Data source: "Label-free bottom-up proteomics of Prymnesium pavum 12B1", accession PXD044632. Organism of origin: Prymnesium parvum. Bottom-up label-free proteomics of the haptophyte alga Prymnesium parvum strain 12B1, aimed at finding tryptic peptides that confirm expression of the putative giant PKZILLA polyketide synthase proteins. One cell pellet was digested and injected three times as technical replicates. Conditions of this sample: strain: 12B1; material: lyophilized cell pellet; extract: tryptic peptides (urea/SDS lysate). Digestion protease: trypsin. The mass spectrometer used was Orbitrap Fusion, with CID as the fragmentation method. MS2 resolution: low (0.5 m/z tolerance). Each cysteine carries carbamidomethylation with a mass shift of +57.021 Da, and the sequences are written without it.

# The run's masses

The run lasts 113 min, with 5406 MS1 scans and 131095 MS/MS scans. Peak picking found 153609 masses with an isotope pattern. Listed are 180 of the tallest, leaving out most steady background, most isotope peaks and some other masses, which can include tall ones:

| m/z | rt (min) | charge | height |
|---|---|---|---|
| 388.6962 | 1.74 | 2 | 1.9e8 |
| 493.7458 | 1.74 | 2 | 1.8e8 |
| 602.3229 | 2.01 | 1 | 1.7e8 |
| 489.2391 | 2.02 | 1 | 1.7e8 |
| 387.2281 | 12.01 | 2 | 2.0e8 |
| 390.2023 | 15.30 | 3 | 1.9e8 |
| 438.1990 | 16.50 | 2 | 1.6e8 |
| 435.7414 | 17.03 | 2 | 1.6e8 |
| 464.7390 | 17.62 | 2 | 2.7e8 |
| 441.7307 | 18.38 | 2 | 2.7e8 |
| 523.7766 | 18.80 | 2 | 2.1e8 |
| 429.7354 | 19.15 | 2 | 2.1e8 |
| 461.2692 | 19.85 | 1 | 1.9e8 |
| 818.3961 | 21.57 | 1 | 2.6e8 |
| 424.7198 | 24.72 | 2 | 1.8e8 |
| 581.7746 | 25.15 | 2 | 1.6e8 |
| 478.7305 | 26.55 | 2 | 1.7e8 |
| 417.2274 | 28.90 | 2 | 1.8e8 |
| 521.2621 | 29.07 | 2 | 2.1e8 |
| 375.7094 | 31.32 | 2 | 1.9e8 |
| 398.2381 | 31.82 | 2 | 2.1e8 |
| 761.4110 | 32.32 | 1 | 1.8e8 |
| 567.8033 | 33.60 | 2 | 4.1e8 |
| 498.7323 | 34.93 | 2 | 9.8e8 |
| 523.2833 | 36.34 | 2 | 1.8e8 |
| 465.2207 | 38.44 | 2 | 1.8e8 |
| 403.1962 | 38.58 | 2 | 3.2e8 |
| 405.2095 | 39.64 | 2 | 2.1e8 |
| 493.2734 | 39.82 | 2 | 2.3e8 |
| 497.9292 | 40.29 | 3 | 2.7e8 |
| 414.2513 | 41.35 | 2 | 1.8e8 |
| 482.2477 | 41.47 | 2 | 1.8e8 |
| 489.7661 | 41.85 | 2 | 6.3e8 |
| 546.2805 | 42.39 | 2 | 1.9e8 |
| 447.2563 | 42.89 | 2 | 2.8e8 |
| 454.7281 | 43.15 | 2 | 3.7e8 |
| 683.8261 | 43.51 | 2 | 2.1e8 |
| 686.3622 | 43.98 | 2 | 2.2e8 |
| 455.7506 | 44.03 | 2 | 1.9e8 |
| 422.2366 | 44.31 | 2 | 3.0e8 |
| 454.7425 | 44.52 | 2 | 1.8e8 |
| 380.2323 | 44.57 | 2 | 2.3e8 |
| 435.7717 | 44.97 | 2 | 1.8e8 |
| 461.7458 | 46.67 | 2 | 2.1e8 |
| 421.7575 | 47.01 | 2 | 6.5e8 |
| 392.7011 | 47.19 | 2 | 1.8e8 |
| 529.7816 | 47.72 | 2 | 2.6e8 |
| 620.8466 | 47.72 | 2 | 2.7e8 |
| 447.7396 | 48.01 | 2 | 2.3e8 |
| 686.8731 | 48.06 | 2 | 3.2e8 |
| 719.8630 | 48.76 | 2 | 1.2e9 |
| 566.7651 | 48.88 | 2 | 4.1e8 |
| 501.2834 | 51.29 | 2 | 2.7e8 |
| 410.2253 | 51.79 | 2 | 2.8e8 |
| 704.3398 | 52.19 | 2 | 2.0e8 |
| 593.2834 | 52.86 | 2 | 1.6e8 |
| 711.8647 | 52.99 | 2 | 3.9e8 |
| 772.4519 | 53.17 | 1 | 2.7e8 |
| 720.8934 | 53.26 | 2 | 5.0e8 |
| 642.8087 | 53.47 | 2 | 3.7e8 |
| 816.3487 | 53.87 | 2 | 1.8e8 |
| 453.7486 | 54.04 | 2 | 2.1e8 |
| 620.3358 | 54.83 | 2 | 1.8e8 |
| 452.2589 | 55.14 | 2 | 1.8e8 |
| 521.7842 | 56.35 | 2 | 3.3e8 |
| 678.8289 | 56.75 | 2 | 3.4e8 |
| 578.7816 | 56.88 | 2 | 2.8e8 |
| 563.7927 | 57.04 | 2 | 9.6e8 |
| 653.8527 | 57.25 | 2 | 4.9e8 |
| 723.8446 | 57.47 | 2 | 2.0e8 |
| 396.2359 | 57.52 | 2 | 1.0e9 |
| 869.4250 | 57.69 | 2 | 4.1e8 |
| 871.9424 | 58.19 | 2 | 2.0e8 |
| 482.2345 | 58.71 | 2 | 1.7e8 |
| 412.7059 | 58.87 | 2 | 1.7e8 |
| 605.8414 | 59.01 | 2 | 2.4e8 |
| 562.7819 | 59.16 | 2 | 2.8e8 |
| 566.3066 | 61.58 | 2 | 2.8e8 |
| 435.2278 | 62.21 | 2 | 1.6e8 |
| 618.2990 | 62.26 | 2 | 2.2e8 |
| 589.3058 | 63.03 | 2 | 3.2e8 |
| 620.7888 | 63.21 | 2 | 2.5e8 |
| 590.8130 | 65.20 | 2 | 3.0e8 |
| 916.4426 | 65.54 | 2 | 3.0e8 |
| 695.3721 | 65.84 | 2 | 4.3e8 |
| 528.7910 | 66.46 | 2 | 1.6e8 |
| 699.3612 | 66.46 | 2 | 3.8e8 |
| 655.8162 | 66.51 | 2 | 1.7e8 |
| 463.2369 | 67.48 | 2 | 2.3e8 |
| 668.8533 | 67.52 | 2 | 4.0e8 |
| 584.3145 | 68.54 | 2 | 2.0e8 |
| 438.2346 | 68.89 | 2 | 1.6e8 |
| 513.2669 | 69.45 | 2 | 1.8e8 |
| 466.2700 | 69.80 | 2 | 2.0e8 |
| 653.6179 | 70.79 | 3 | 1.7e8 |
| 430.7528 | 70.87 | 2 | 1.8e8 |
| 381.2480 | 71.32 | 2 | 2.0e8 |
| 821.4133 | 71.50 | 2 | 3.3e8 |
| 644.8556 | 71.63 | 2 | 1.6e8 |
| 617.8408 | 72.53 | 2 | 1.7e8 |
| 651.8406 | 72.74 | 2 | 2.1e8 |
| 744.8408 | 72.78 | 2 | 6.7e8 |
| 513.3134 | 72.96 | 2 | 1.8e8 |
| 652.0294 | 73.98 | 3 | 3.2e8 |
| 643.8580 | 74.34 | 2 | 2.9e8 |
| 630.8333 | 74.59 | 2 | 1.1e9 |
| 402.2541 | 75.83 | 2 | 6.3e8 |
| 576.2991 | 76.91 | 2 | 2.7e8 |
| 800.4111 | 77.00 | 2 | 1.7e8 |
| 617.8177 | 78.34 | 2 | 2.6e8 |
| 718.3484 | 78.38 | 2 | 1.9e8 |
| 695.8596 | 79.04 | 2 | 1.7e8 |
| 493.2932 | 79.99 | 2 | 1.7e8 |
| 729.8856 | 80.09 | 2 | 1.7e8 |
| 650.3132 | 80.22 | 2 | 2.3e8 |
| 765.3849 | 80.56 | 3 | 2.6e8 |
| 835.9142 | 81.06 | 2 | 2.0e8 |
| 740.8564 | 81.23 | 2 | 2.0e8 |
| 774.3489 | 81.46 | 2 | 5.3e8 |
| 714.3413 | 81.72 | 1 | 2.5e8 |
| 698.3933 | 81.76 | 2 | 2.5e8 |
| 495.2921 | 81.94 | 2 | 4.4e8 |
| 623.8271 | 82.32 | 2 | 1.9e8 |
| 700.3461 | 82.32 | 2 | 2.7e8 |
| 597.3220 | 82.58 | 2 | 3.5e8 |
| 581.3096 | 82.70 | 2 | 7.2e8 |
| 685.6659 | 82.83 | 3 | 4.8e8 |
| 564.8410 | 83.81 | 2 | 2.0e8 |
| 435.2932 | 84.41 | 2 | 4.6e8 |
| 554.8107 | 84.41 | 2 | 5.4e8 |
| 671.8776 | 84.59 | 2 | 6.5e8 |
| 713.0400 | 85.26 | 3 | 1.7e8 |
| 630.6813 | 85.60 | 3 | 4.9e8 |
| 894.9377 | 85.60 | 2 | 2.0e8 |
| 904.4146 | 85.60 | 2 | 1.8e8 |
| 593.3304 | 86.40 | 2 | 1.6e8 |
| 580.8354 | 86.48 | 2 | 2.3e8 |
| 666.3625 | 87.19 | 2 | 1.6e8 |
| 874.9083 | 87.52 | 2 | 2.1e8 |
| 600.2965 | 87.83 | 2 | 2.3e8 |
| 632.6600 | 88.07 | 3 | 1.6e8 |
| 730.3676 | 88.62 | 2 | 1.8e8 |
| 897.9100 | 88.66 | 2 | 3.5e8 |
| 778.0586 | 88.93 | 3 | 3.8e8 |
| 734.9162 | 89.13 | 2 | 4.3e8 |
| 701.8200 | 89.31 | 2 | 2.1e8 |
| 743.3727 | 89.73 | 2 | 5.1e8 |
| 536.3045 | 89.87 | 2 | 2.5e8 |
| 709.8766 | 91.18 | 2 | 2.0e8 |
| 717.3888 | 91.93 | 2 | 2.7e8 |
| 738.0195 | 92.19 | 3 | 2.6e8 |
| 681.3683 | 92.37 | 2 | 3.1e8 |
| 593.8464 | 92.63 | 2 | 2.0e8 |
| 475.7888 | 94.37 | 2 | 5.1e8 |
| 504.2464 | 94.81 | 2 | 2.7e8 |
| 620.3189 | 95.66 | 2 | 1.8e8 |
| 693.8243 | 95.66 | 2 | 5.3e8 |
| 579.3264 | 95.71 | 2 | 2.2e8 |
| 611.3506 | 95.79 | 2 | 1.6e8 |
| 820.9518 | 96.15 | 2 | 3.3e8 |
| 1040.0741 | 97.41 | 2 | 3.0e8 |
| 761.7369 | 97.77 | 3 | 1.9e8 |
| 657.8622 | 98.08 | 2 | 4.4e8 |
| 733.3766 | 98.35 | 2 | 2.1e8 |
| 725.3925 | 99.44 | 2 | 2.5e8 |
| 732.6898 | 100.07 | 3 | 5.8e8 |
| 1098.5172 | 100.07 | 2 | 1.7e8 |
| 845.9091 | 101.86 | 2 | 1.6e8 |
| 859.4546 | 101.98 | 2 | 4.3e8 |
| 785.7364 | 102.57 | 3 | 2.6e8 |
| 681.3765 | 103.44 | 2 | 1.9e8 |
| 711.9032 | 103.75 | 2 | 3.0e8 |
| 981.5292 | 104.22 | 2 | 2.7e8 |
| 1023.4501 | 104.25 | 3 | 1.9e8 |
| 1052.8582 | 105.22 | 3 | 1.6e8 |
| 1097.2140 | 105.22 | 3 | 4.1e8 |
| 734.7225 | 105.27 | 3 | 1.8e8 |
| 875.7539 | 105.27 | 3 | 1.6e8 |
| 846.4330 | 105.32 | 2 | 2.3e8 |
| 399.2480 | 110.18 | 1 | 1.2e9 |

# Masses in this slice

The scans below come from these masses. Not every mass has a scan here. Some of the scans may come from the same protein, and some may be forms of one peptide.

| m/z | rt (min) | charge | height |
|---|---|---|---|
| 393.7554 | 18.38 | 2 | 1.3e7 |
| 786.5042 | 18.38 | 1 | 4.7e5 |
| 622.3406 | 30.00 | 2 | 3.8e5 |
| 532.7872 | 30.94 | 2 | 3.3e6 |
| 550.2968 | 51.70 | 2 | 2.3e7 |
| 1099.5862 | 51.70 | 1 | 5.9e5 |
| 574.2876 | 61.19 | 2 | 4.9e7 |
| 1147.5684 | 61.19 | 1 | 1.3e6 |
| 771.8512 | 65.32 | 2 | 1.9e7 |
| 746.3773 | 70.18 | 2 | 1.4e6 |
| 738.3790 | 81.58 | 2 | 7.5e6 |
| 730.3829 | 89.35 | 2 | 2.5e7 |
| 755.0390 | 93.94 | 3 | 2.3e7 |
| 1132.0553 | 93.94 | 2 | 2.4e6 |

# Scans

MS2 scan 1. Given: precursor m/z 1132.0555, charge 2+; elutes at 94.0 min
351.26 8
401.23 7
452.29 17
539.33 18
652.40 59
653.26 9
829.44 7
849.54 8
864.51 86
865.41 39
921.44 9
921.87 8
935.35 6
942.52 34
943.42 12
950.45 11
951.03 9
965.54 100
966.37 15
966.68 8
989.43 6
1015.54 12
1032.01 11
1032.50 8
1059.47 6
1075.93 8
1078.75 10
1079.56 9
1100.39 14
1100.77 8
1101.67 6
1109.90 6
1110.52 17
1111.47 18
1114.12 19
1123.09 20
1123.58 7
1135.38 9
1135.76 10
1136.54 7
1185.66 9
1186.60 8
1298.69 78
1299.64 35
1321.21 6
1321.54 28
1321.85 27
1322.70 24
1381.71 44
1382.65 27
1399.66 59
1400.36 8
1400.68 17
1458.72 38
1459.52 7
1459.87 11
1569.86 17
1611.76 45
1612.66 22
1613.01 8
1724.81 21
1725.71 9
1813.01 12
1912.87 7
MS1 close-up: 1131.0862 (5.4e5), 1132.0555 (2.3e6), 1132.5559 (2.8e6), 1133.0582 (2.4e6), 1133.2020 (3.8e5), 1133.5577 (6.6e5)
Possible sequences:
#1 ISYGGAQQHWGITPDLSTFGK, high, 99%
Peak labels: y3 (351.26); y4 (452.29); y5 (539.33); y6 (652.40); y6 isotope (653.26); y8 (864.51); y8 isotope (865.41); y17(2+) (921.87); b9 (942.52); b9 isotope (943.42); y18(2+) (950.45); y9 (965.54); y9 isotope (966.37); y19(2+) (1032.01); y10 (1078.75); b10-H2O (1110.52); b10-NH3 (1111.47); parent-H2O(2+) (1123.09); y11 (1135.76); b11 (1185.66); b11 isotope (1186.60); b12 (1298.69); b12 isotope (1299.64); y12 (1321.85); y12 isotope (1322.70); b13-H2O (1381.71); b13 (1399.66); y13 (1458.72); y14-NH3 (1569.86); b15 (1611.76); b15 isotope (1612.66); b16 (1724.81); b16 isotope (1725.71); b18 (1912.87)

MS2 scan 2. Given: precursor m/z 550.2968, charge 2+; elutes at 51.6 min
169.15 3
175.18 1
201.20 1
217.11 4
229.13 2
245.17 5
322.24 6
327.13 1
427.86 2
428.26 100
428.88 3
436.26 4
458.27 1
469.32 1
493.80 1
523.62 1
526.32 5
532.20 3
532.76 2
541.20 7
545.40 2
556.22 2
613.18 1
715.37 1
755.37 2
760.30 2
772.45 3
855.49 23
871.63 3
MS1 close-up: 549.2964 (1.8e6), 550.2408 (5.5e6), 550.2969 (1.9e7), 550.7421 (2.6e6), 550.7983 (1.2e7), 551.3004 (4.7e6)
Possible sequences:
#1 IMPGGVSSPVR, high, 99%
Peak labels: y1 (175.18); a2 (217.11); b2 (245.17); y9(2+) (428.26); y4 (458.27); y5 (545.40); y9 (855.49)

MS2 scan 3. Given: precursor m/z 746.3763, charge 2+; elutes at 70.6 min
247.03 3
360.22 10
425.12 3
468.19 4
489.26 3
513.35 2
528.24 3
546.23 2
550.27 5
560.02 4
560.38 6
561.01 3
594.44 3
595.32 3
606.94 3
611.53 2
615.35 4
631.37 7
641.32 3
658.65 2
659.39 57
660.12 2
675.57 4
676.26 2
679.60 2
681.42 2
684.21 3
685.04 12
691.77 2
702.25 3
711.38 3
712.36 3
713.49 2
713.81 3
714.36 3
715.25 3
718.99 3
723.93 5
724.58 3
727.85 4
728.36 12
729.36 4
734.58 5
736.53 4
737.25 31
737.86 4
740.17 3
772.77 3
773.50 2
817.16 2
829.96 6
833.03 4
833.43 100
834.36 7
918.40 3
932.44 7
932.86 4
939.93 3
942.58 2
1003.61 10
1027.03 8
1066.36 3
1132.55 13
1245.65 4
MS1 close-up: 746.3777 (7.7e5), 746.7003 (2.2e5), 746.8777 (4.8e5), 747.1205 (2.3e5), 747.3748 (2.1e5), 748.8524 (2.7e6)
Possible sequences:
#1 M[Oxidation]VIEAVPSVEM[Oxidation]VR, high, 99%
Peak labels: b2 (247.03); b3 (360.22); b4 (489.26); y4 (550.27); b5 (560.38); b6-H2O (641.32); b6 (659.39); a7 (728.36); parent-H2O(2+) (737.25); y7 (833.43); y7 isotope (834.36); y8 (932.44); b9 (942.58); y9 (1003.61); y10 (1132.55); y11 (1245.65)

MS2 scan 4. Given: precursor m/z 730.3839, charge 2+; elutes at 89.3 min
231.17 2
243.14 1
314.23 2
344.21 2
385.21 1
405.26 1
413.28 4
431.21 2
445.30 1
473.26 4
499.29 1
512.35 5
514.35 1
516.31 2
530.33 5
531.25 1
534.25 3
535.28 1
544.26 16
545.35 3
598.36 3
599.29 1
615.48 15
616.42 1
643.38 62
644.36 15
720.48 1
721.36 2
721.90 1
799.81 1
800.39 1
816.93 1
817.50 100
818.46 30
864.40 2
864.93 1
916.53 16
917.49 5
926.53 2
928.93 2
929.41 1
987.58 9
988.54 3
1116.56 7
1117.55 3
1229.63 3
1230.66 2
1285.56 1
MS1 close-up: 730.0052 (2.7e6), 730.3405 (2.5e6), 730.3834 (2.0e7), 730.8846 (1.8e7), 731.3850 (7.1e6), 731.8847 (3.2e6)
Possible sequences:
#1 MVIEAVPSVEMVR, high, 99%
Peak labels: b3 (344.21); y3 (405.26); b4 (473.26); y4 (534.25); y4 isotope (535.28); b5 (544.26); b5 isotope (545.35); y11(2+) (615.48); b6 (643.38); b6 isotope (644.36); parent-H2O(2+) (721.36); y7 (817.50); y7 isotope (818.46); y8 (916.53); y8 isotope (917.49); b9 (926.53); y9 (987.58); y9 isotope (988.54); y10 (1116.56); y10 isotope (1117.55); y11 (1229.63); y11 isotope (1230.66)

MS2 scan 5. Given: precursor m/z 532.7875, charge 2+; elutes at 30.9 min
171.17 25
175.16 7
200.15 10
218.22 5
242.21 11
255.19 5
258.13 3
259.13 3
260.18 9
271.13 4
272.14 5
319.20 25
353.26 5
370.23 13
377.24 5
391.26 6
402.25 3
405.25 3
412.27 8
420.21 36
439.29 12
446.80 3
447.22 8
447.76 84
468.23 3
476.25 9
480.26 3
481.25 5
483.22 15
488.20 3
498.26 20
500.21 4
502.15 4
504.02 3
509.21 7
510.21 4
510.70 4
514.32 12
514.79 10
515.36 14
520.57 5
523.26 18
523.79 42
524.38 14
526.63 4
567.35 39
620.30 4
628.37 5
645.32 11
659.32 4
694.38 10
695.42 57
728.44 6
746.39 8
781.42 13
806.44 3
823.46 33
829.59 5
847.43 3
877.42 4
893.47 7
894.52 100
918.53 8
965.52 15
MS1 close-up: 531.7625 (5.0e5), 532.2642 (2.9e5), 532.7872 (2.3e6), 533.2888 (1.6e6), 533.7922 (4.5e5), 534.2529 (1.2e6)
Possible sequences:
#1 VAAQQFTTAK, high, 99%
Peak labels: b2 (171.17); y2-H2O (200.15); y2 (218.22); b3 (242.21); y3 (319.20); b4-NH3 (353.26); b4 (370.23); y4-H2O (402.25); y7(2+) (412.27); y4 (420.21); y8(2+) (447.76); b5-H2O (480.26); b5-NH3 (481.25); y9(2+) (483.22); b5 (498.26); parent-H2O(2+) (523.79); y5 (567.35); b6-NH3 (628.37); b6 (645.32); y6 (695.42); b7-H2O (728.44); b7 (746.39); y7-NH3 (806.44); y7 (823.46); b8 (847.43); y8-NH3 (877.42); y8 (894.52); b9 (918.53); y9 (965.52)

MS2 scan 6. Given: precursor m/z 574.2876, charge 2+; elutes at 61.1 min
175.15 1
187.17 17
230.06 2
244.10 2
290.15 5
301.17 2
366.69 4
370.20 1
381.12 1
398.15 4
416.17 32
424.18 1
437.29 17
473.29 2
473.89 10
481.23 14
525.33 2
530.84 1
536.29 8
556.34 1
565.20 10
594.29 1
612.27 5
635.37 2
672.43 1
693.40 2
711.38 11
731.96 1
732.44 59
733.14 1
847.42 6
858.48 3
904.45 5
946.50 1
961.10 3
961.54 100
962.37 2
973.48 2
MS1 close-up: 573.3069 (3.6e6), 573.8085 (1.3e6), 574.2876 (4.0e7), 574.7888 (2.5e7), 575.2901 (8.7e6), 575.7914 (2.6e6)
Possible sequences:
#1 SVGGDPVVFDR, high, 99%
Peak labels: y1 (175.15); b2 (187.17); b3 (244.10); y2 (290.15); b4 (301.17); y6(2+) (366.69); b5-H2O (398.15); b5 (416.17); y3 (437.29); y9(2+) (481.23); y4 (536.29); parent-H2O(2+) (565.20); b7-H2O (594.29); b7 (612.27); y5 (635.37); b8-H2O (693.40); b8 (711.38); y6 (732.44); y7 (847.42); b9 (858.48); y8 (904.45); y9 (961.54); y9 isotope (962.37); b10 (973.48)

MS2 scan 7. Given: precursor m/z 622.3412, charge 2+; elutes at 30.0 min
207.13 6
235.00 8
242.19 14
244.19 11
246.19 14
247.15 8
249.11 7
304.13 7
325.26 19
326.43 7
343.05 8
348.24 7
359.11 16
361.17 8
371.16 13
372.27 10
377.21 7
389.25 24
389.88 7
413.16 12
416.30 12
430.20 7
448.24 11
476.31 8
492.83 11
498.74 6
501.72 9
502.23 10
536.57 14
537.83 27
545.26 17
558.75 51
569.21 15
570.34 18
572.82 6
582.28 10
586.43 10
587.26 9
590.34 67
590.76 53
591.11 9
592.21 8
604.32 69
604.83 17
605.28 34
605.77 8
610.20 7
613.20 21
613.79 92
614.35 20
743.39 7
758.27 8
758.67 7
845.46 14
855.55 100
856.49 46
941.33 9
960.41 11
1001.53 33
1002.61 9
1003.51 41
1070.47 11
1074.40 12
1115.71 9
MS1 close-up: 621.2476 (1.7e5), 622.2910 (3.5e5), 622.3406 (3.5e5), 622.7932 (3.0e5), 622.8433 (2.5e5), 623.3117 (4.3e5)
Compared with scan 2, the neutral mass is about 144.09 Da heavier. Shared peaks include that scan's y5 and y9. Moved by the same mass: scan 2's b2 to 389.25 (b3 here).
Possible sequences:
#1 KIM[Oxidation]PGGVSSPVR, high, 99%
Peak labels: b2 (242.19); a3 (361.17); y3 or b3-H2O (371.16); b3 (389.25); y10(2+) (501.72); y5 (545.26); y11(2+) (558.75); b6-H2O (582.28); parent-H2O(2+) (613.20); y8 (758.27); a9 (845.46); y9 (855.55); y9 isotope (856.49); y11 (1115.71)

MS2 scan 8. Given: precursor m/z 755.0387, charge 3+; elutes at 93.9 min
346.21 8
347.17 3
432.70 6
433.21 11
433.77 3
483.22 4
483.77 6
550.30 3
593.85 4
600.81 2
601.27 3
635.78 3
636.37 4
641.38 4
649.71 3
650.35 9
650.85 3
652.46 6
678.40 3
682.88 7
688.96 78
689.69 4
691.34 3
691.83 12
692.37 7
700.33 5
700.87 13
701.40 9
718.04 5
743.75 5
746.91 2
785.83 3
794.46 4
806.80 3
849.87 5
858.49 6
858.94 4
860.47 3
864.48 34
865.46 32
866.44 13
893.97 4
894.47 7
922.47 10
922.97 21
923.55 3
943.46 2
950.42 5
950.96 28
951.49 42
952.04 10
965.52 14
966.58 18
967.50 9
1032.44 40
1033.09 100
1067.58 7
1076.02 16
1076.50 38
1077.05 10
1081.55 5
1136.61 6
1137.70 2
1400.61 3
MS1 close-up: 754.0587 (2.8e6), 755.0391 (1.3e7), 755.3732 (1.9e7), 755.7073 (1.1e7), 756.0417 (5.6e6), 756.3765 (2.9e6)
Same neutral mass as scan 1, in a different charge state and at about the same time. Recurring here: scan 1's y8, y9 and y19(2+).
Possible sequences:
#1 ISYGGAQQHWGITPDLSTFGK, fairly high, 90%
Peak labels: b3-H2O (346.21); y8(2+) (433.21); y9(2+) (483.22); b13-NH3(2+) or b13-H2O(2+) (691.83); b13(2+) (700.33); y8 (864.48); y18(2+) (950.96); y9 (965.52); y19(2+) (1032.44); y20(2+) (1076.02)

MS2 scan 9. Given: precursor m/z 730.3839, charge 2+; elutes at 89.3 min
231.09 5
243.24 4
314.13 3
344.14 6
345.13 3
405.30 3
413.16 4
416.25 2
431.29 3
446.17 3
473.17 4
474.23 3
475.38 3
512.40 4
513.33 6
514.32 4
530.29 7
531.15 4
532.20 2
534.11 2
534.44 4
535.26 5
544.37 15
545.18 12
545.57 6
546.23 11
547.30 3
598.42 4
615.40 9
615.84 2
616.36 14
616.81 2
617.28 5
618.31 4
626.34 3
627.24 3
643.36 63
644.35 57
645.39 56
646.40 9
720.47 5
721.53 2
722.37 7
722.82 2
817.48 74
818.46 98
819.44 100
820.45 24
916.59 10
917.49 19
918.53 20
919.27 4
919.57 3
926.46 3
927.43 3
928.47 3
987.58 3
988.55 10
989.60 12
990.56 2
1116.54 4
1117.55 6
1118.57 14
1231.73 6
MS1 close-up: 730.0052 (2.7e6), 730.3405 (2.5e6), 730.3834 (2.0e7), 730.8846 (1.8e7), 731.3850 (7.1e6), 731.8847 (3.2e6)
Same precursor as scan 4 and at about the same time. The peaks in common include that scan's b6, b9, y3, y4, y7, y8, y9 and y10.
Possible sequences:
#1 MVIEAVPSVEMVR, high, 99%
Peak labels: b2 (231.09); b3 (344.14); y3 (405.30); b4 (473.17); y4 (534.44); b5 (544.37); y5-NH3 (616.36); b6 (643.36); y6 (720.47); y7 (817.48); y8 (916.59); b9 (926.46); y9 (987.58); y10 (1116.54)

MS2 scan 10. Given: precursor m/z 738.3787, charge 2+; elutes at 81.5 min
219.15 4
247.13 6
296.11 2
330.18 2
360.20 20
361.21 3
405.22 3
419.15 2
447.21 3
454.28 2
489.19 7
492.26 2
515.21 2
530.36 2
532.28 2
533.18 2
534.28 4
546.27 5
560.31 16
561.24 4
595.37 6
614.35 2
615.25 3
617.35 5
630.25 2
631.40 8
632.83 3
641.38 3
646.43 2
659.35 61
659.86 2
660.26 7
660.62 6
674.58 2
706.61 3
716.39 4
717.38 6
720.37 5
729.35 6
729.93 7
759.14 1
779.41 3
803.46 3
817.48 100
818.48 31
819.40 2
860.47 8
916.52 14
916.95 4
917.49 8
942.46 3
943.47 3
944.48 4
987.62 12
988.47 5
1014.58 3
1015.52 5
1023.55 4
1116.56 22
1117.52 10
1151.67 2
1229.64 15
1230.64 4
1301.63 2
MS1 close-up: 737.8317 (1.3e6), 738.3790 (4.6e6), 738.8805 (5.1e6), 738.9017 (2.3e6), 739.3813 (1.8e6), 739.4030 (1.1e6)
Relative to scan 3, the neutral mass is about 16.00 Da lighter. The peaks in common include scan 3's b2, b3, b4, b5, b6 and b9. Shifted by that mass: that scan's y4 to 534.28, y7 to 817.48, y8 to 916.52, y9 to 987.62, y10 to 1116.56.
Possible sequences:
#1 M[Oxidation]VIEAVPSVEMVR, high, 99%
Peak labels: a2 (219.15); b2 (247.13); b3 (360.20); b3 isotope (361.21); y3 (405.22); b4 (489.19); y4 (534.28); b5 (560.31); b5 isotope (561.24); a6 (631.40); b6-H2O (641.38); b6 (659.35); y6 (720.37); parent-H2O(2+) (729.35); y7 (817.48); y7 isotope (818.48); y8 (916.52); b9 (942.46); y9 (987.62); y9 isotope (988.47); y10 (1116.56); y10 isotope (1117.52); y11 (1229.64); y11 isotope (1230.64); b12 (1301.63)

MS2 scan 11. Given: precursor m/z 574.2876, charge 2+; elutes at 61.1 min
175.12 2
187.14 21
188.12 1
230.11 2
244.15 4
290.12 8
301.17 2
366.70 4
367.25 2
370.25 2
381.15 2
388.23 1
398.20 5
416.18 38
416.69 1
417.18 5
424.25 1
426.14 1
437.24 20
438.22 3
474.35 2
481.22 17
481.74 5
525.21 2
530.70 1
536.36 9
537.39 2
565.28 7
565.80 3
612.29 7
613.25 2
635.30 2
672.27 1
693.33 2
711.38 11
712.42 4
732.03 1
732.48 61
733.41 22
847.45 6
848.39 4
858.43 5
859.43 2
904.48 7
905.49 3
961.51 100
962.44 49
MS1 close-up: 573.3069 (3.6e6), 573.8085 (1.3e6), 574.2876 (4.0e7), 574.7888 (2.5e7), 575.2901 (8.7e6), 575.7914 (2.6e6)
The same precursor as scan 6 and at about the same time. The peaks in common include scan 6's y3, y4, y6, y6(2+), y7, y8, y9 and y9(2+).
Possible sequences:
#1 SVGGDPVVFDR, high, 99%
Peak labels: y1 (175.12); b2 (187.14); b3 (244.15); y2 (290.12); b4 (301.17); y6(2+) (366.70); b5-H2O (398.20); b5 (416.18); y3 (437.24); y3 isotope (438.22); y9(2+) (481.22); y4 (536.36); y4 isotope (537.39); parent-H2O(2+) (565.28); b7 (612.29); b7 isotope (613.25); b8 (711.38); b8 isotope (712.42); y6 (732.48); y6 isotope (733.41); y7 (847.45); y7 isotope (848.39); b9 (858.43); b9 isotope (859.43); y8 (904.48); y8 isotope (905.49); y9 (961.51); y9 isotope (962.44)

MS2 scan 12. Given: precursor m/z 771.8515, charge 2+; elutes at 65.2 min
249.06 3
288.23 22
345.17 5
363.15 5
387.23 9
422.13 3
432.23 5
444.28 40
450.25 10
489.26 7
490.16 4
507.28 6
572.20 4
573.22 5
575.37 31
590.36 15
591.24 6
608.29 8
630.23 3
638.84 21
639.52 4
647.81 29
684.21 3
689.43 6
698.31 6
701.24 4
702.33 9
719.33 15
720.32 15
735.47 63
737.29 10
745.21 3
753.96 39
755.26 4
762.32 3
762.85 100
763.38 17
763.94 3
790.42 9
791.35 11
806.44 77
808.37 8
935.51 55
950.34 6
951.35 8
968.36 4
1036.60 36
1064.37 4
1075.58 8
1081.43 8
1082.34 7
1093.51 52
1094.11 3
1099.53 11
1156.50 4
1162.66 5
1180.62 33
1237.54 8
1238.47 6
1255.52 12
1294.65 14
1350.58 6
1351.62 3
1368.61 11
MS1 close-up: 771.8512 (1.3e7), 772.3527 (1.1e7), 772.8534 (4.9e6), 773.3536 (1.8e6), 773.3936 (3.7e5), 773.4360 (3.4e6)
Possible sequences:
#1 FTNSGTEACMGVLR, high, 99%
Peak labels: b2 (249.06); y2 (288.23); b3-H2O (345.17); b3 (363.15); y3 (387.23); b4-H2O (432.23); y4 (444.28); b4 (450.25); b5-H2O (489.26); b5 (507.28); y5 (575.37); b6-H2O (590.36); b6 (608.29); y12-H2O(2+) (638.84); y12(2+) (647.81); y13(2+) (698.31); b7-H2O (719.33); b7-NH3 (720.32); y6 (735.47); b7 (737.29); parent-H2O(2+) (762.85); b8-H2O (790.42); b8-NH3 (791.35); y7 (806.44); b8 (808.37); y8 (935.51); b9-H2O (950.34); b9-NH3 (951.35); b9 (968.36); y9 (1036.60); y10-H2O (1075.58); b10-H2O (1081.43); y10 (1093.51); b10 (1099.53); b11 (1156.50); y11-H2O (1162.66); y11 (1180.62); b12-H2O (1237.54); b12 (1255.52); y12 (1294.65); b13-H2O (1350.58); b13 (1368.61)

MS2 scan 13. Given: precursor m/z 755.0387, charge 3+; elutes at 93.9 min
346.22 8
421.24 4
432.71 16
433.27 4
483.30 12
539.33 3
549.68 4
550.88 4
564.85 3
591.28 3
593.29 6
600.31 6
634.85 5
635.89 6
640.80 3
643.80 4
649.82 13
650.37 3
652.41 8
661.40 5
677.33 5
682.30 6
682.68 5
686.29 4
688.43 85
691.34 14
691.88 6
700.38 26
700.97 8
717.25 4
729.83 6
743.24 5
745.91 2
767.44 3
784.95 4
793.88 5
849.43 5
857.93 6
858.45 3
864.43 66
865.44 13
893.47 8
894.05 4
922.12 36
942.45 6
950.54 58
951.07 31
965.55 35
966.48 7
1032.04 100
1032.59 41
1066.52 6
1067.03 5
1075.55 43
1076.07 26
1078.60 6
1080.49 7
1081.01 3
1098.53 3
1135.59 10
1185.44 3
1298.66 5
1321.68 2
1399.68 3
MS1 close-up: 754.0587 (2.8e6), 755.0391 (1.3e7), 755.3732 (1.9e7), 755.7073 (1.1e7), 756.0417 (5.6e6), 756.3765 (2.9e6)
Same precursor as scan 8 and at about the same time. Shared peaks include scan 8's b13(2+), y8, y9, y9(2+), y18(2+), y19(2+) and y20(2+).
Possible sequences:
#1 ISYGGAQQHWGITPDLSTFGK, high, 99%
Peak labels: b3-H2O (346.22); b4 (421.24); y8(2+) (432.71); y9(2+) (483.30); y5 (539.33); b10(2+) (564.85); b11(2+) (593.29); b12(2+) (649.82); y6 (652.41); y12(2+) (661.40); b7 (677.33); y19(3+) (688.43); b13-H2O(2+) (691.34); b13(2+) (700.38); y13(2+) (729.83); y7 (767.44); y14(2+) (793.88); y15(2+) (857.93); y8 (864.43); y8 isotope (865.44); y16(2+) (893.47); y17(2+) (922.12); b9 (942.45); y18(2+) (950.54); y9 (965.55); y9 isotope (966.48); y19(2+) (1032.04); y20(2+) (1075.55); y10 (1078.60); y11 (1135.59); b12 (1298.66); y12 (1321.68); b13 (1399.68)

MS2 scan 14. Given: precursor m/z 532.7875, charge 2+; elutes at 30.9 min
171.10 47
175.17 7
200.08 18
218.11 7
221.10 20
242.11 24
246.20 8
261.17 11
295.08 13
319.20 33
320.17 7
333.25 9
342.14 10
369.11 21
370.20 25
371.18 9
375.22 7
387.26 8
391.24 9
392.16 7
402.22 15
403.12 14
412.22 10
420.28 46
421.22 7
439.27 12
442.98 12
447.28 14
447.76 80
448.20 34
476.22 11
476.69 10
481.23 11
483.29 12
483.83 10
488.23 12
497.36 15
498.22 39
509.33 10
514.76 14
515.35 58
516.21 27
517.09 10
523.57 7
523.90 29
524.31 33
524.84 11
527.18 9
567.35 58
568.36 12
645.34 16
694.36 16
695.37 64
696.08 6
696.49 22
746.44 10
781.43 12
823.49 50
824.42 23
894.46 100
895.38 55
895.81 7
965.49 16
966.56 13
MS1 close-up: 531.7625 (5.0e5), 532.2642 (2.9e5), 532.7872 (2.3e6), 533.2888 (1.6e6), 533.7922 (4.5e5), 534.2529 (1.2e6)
Same precursor as scan 5 and at about the same time. Shared peaks include that scan's y5, y6, y7, y7(2+), y8, y8(2+), y9 and y9(2+).
Possible sequences:
#1 VAAQQFTTAK, high, 99%
Peak labels: b2 (171.10); y2-H2O (200.08); y2 (218.11); b3 (242.11); y3 (319.20); a4 (342.14); b4 (370.20); b4 isotope (371.18); y4-H2O (402.22); y7(2+) (412.22); y4 (420.28); y4 isotope (421.22); y8(2+) (447.76); b5-NH3 (481.23); y9(2+) (483.29); b5 (498.22); parent-H2O(2+) (523.90); y5 (567.35); y5 isotope (568.36); b6 (645.34); y6 (695.37); b7 (746.44); y7 (823.49); y7 isotope (824.42); y8 (894.46); y8 isotope (895.38); y9 (965.49)

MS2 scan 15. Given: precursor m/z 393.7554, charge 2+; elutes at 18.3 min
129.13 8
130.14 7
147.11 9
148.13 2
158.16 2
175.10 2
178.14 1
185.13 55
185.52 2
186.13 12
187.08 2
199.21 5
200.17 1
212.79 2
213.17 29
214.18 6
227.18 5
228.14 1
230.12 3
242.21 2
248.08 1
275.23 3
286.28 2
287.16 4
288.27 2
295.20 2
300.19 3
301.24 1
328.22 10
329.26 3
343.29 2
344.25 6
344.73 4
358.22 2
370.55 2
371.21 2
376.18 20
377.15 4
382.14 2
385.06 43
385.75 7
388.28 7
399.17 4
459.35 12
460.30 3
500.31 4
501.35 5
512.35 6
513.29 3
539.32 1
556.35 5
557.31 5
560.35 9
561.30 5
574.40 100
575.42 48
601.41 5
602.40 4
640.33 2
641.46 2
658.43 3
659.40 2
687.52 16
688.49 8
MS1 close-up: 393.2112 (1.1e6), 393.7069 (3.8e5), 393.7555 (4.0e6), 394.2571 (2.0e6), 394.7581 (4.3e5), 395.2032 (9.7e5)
Possible sequences:
#1 VLDAIKK, high, 98%
Peak labels: y1-H2O (129.13); y1 (147.11); a2 (185.13); b2 (213.17); y2 (275.23); a3 (300.19); b3 (328.22); y6(2+) (344.25); parent-H2O(2+) (385.06); y3 (388.28); b4 (399.17); y4 (459.35); y4 isotope (460.30); b5 (512.35); y5-H2O (556.35); y5 (574.40); y5 isotope (575.42); b6 (640.33); y6 (687.52); y6 isotope (688.49)

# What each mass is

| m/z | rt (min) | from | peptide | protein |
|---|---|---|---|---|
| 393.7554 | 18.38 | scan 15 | VLDAIKK | glutamate-1-semialdehyde 2,1-aminomutase (A0AB34IPD1) |
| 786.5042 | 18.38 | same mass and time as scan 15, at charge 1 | VLDAIKK | glutamate-1-semialdehyde 2,1-aminomutase (A0AB34IPD1) |
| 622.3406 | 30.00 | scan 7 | KIM[Oxidation]PGGVSSPVR | glutamate-1-semialdehyde 2,1-aminomutase (A0AB34IPD1) |
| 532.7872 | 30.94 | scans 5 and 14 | VAAQQFTTAK | glutamate-1-semialdehyde 2,1-aminomutase (A0AB34IPD1) |
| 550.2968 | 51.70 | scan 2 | IMPGGVSSPVR | glutamate-1-semialdehyde 2,1-aminomutase (A0AB34IPD1) |
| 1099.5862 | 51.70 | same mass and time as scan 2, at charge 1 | IMPGGVSSPVR | glutamate-1-semialdehyde 2,1-aminomutase (A0AB34IPD1) |
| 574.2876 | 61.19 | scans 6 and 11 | SVGGDPVVFDR | glutamate-1-semialdehyde 2,1-aminomutase (A0AB34IPD1) |
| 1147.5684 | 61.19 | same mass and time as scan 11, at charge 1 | SVGGDPVVFDR | glutamate-1-semialdehyde 2,1-aminomutase (A0AB34IPD1) |
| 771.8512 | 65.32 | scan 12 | FTNSGTEACMGVLR | glutamate-1-semialdehyde 2,1-aminomutase (A0AB34IPD1) |
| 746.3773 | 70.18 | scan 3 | M[Oxidation]VIEAVPSVEM[Oxidation]VR | glutamate-1-semialdehyde 2,1-aminomutase (A0AB34IPD1) |
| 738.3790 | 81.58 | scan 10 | M[Oxidation]VIEAVPSVEMVR | glutamate-1-semialdehyde 2,1-aminomutase (A0AB34IPD1) |
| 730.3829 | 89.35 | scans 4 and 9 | MVIEAVPSVEMVR | glutamate-1-semialdehyde 2,1-aminomutase (A0AB34IPD1) |
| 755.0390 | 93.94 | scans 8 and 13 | ISYGGAQQHWGITPDLSTFGK | glutamate-1-semialdehyde 2,1-aminomutase (A0AB34IPD1) |
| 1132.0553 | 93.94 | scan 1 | ISYGGAQQHWGITPDLSTFGK | glutamate-1-semialdehyde 2,1-aminomutase (A0AB34IPD1) |

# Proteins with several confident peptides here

- Scans 1, 2, 3, 4, 5, 6, 7, 8, 9, 10, 11, 12, 13, 14 and 15: 8 peptides of glutamate-1-semialdehyde 2,1-aminomutase (AB1Y20_012004, A0AB34IPD1). These scans cover residues 29-38, 48-59, 63-73, 106-112, 133-159 and 280-300 of its 460 residues.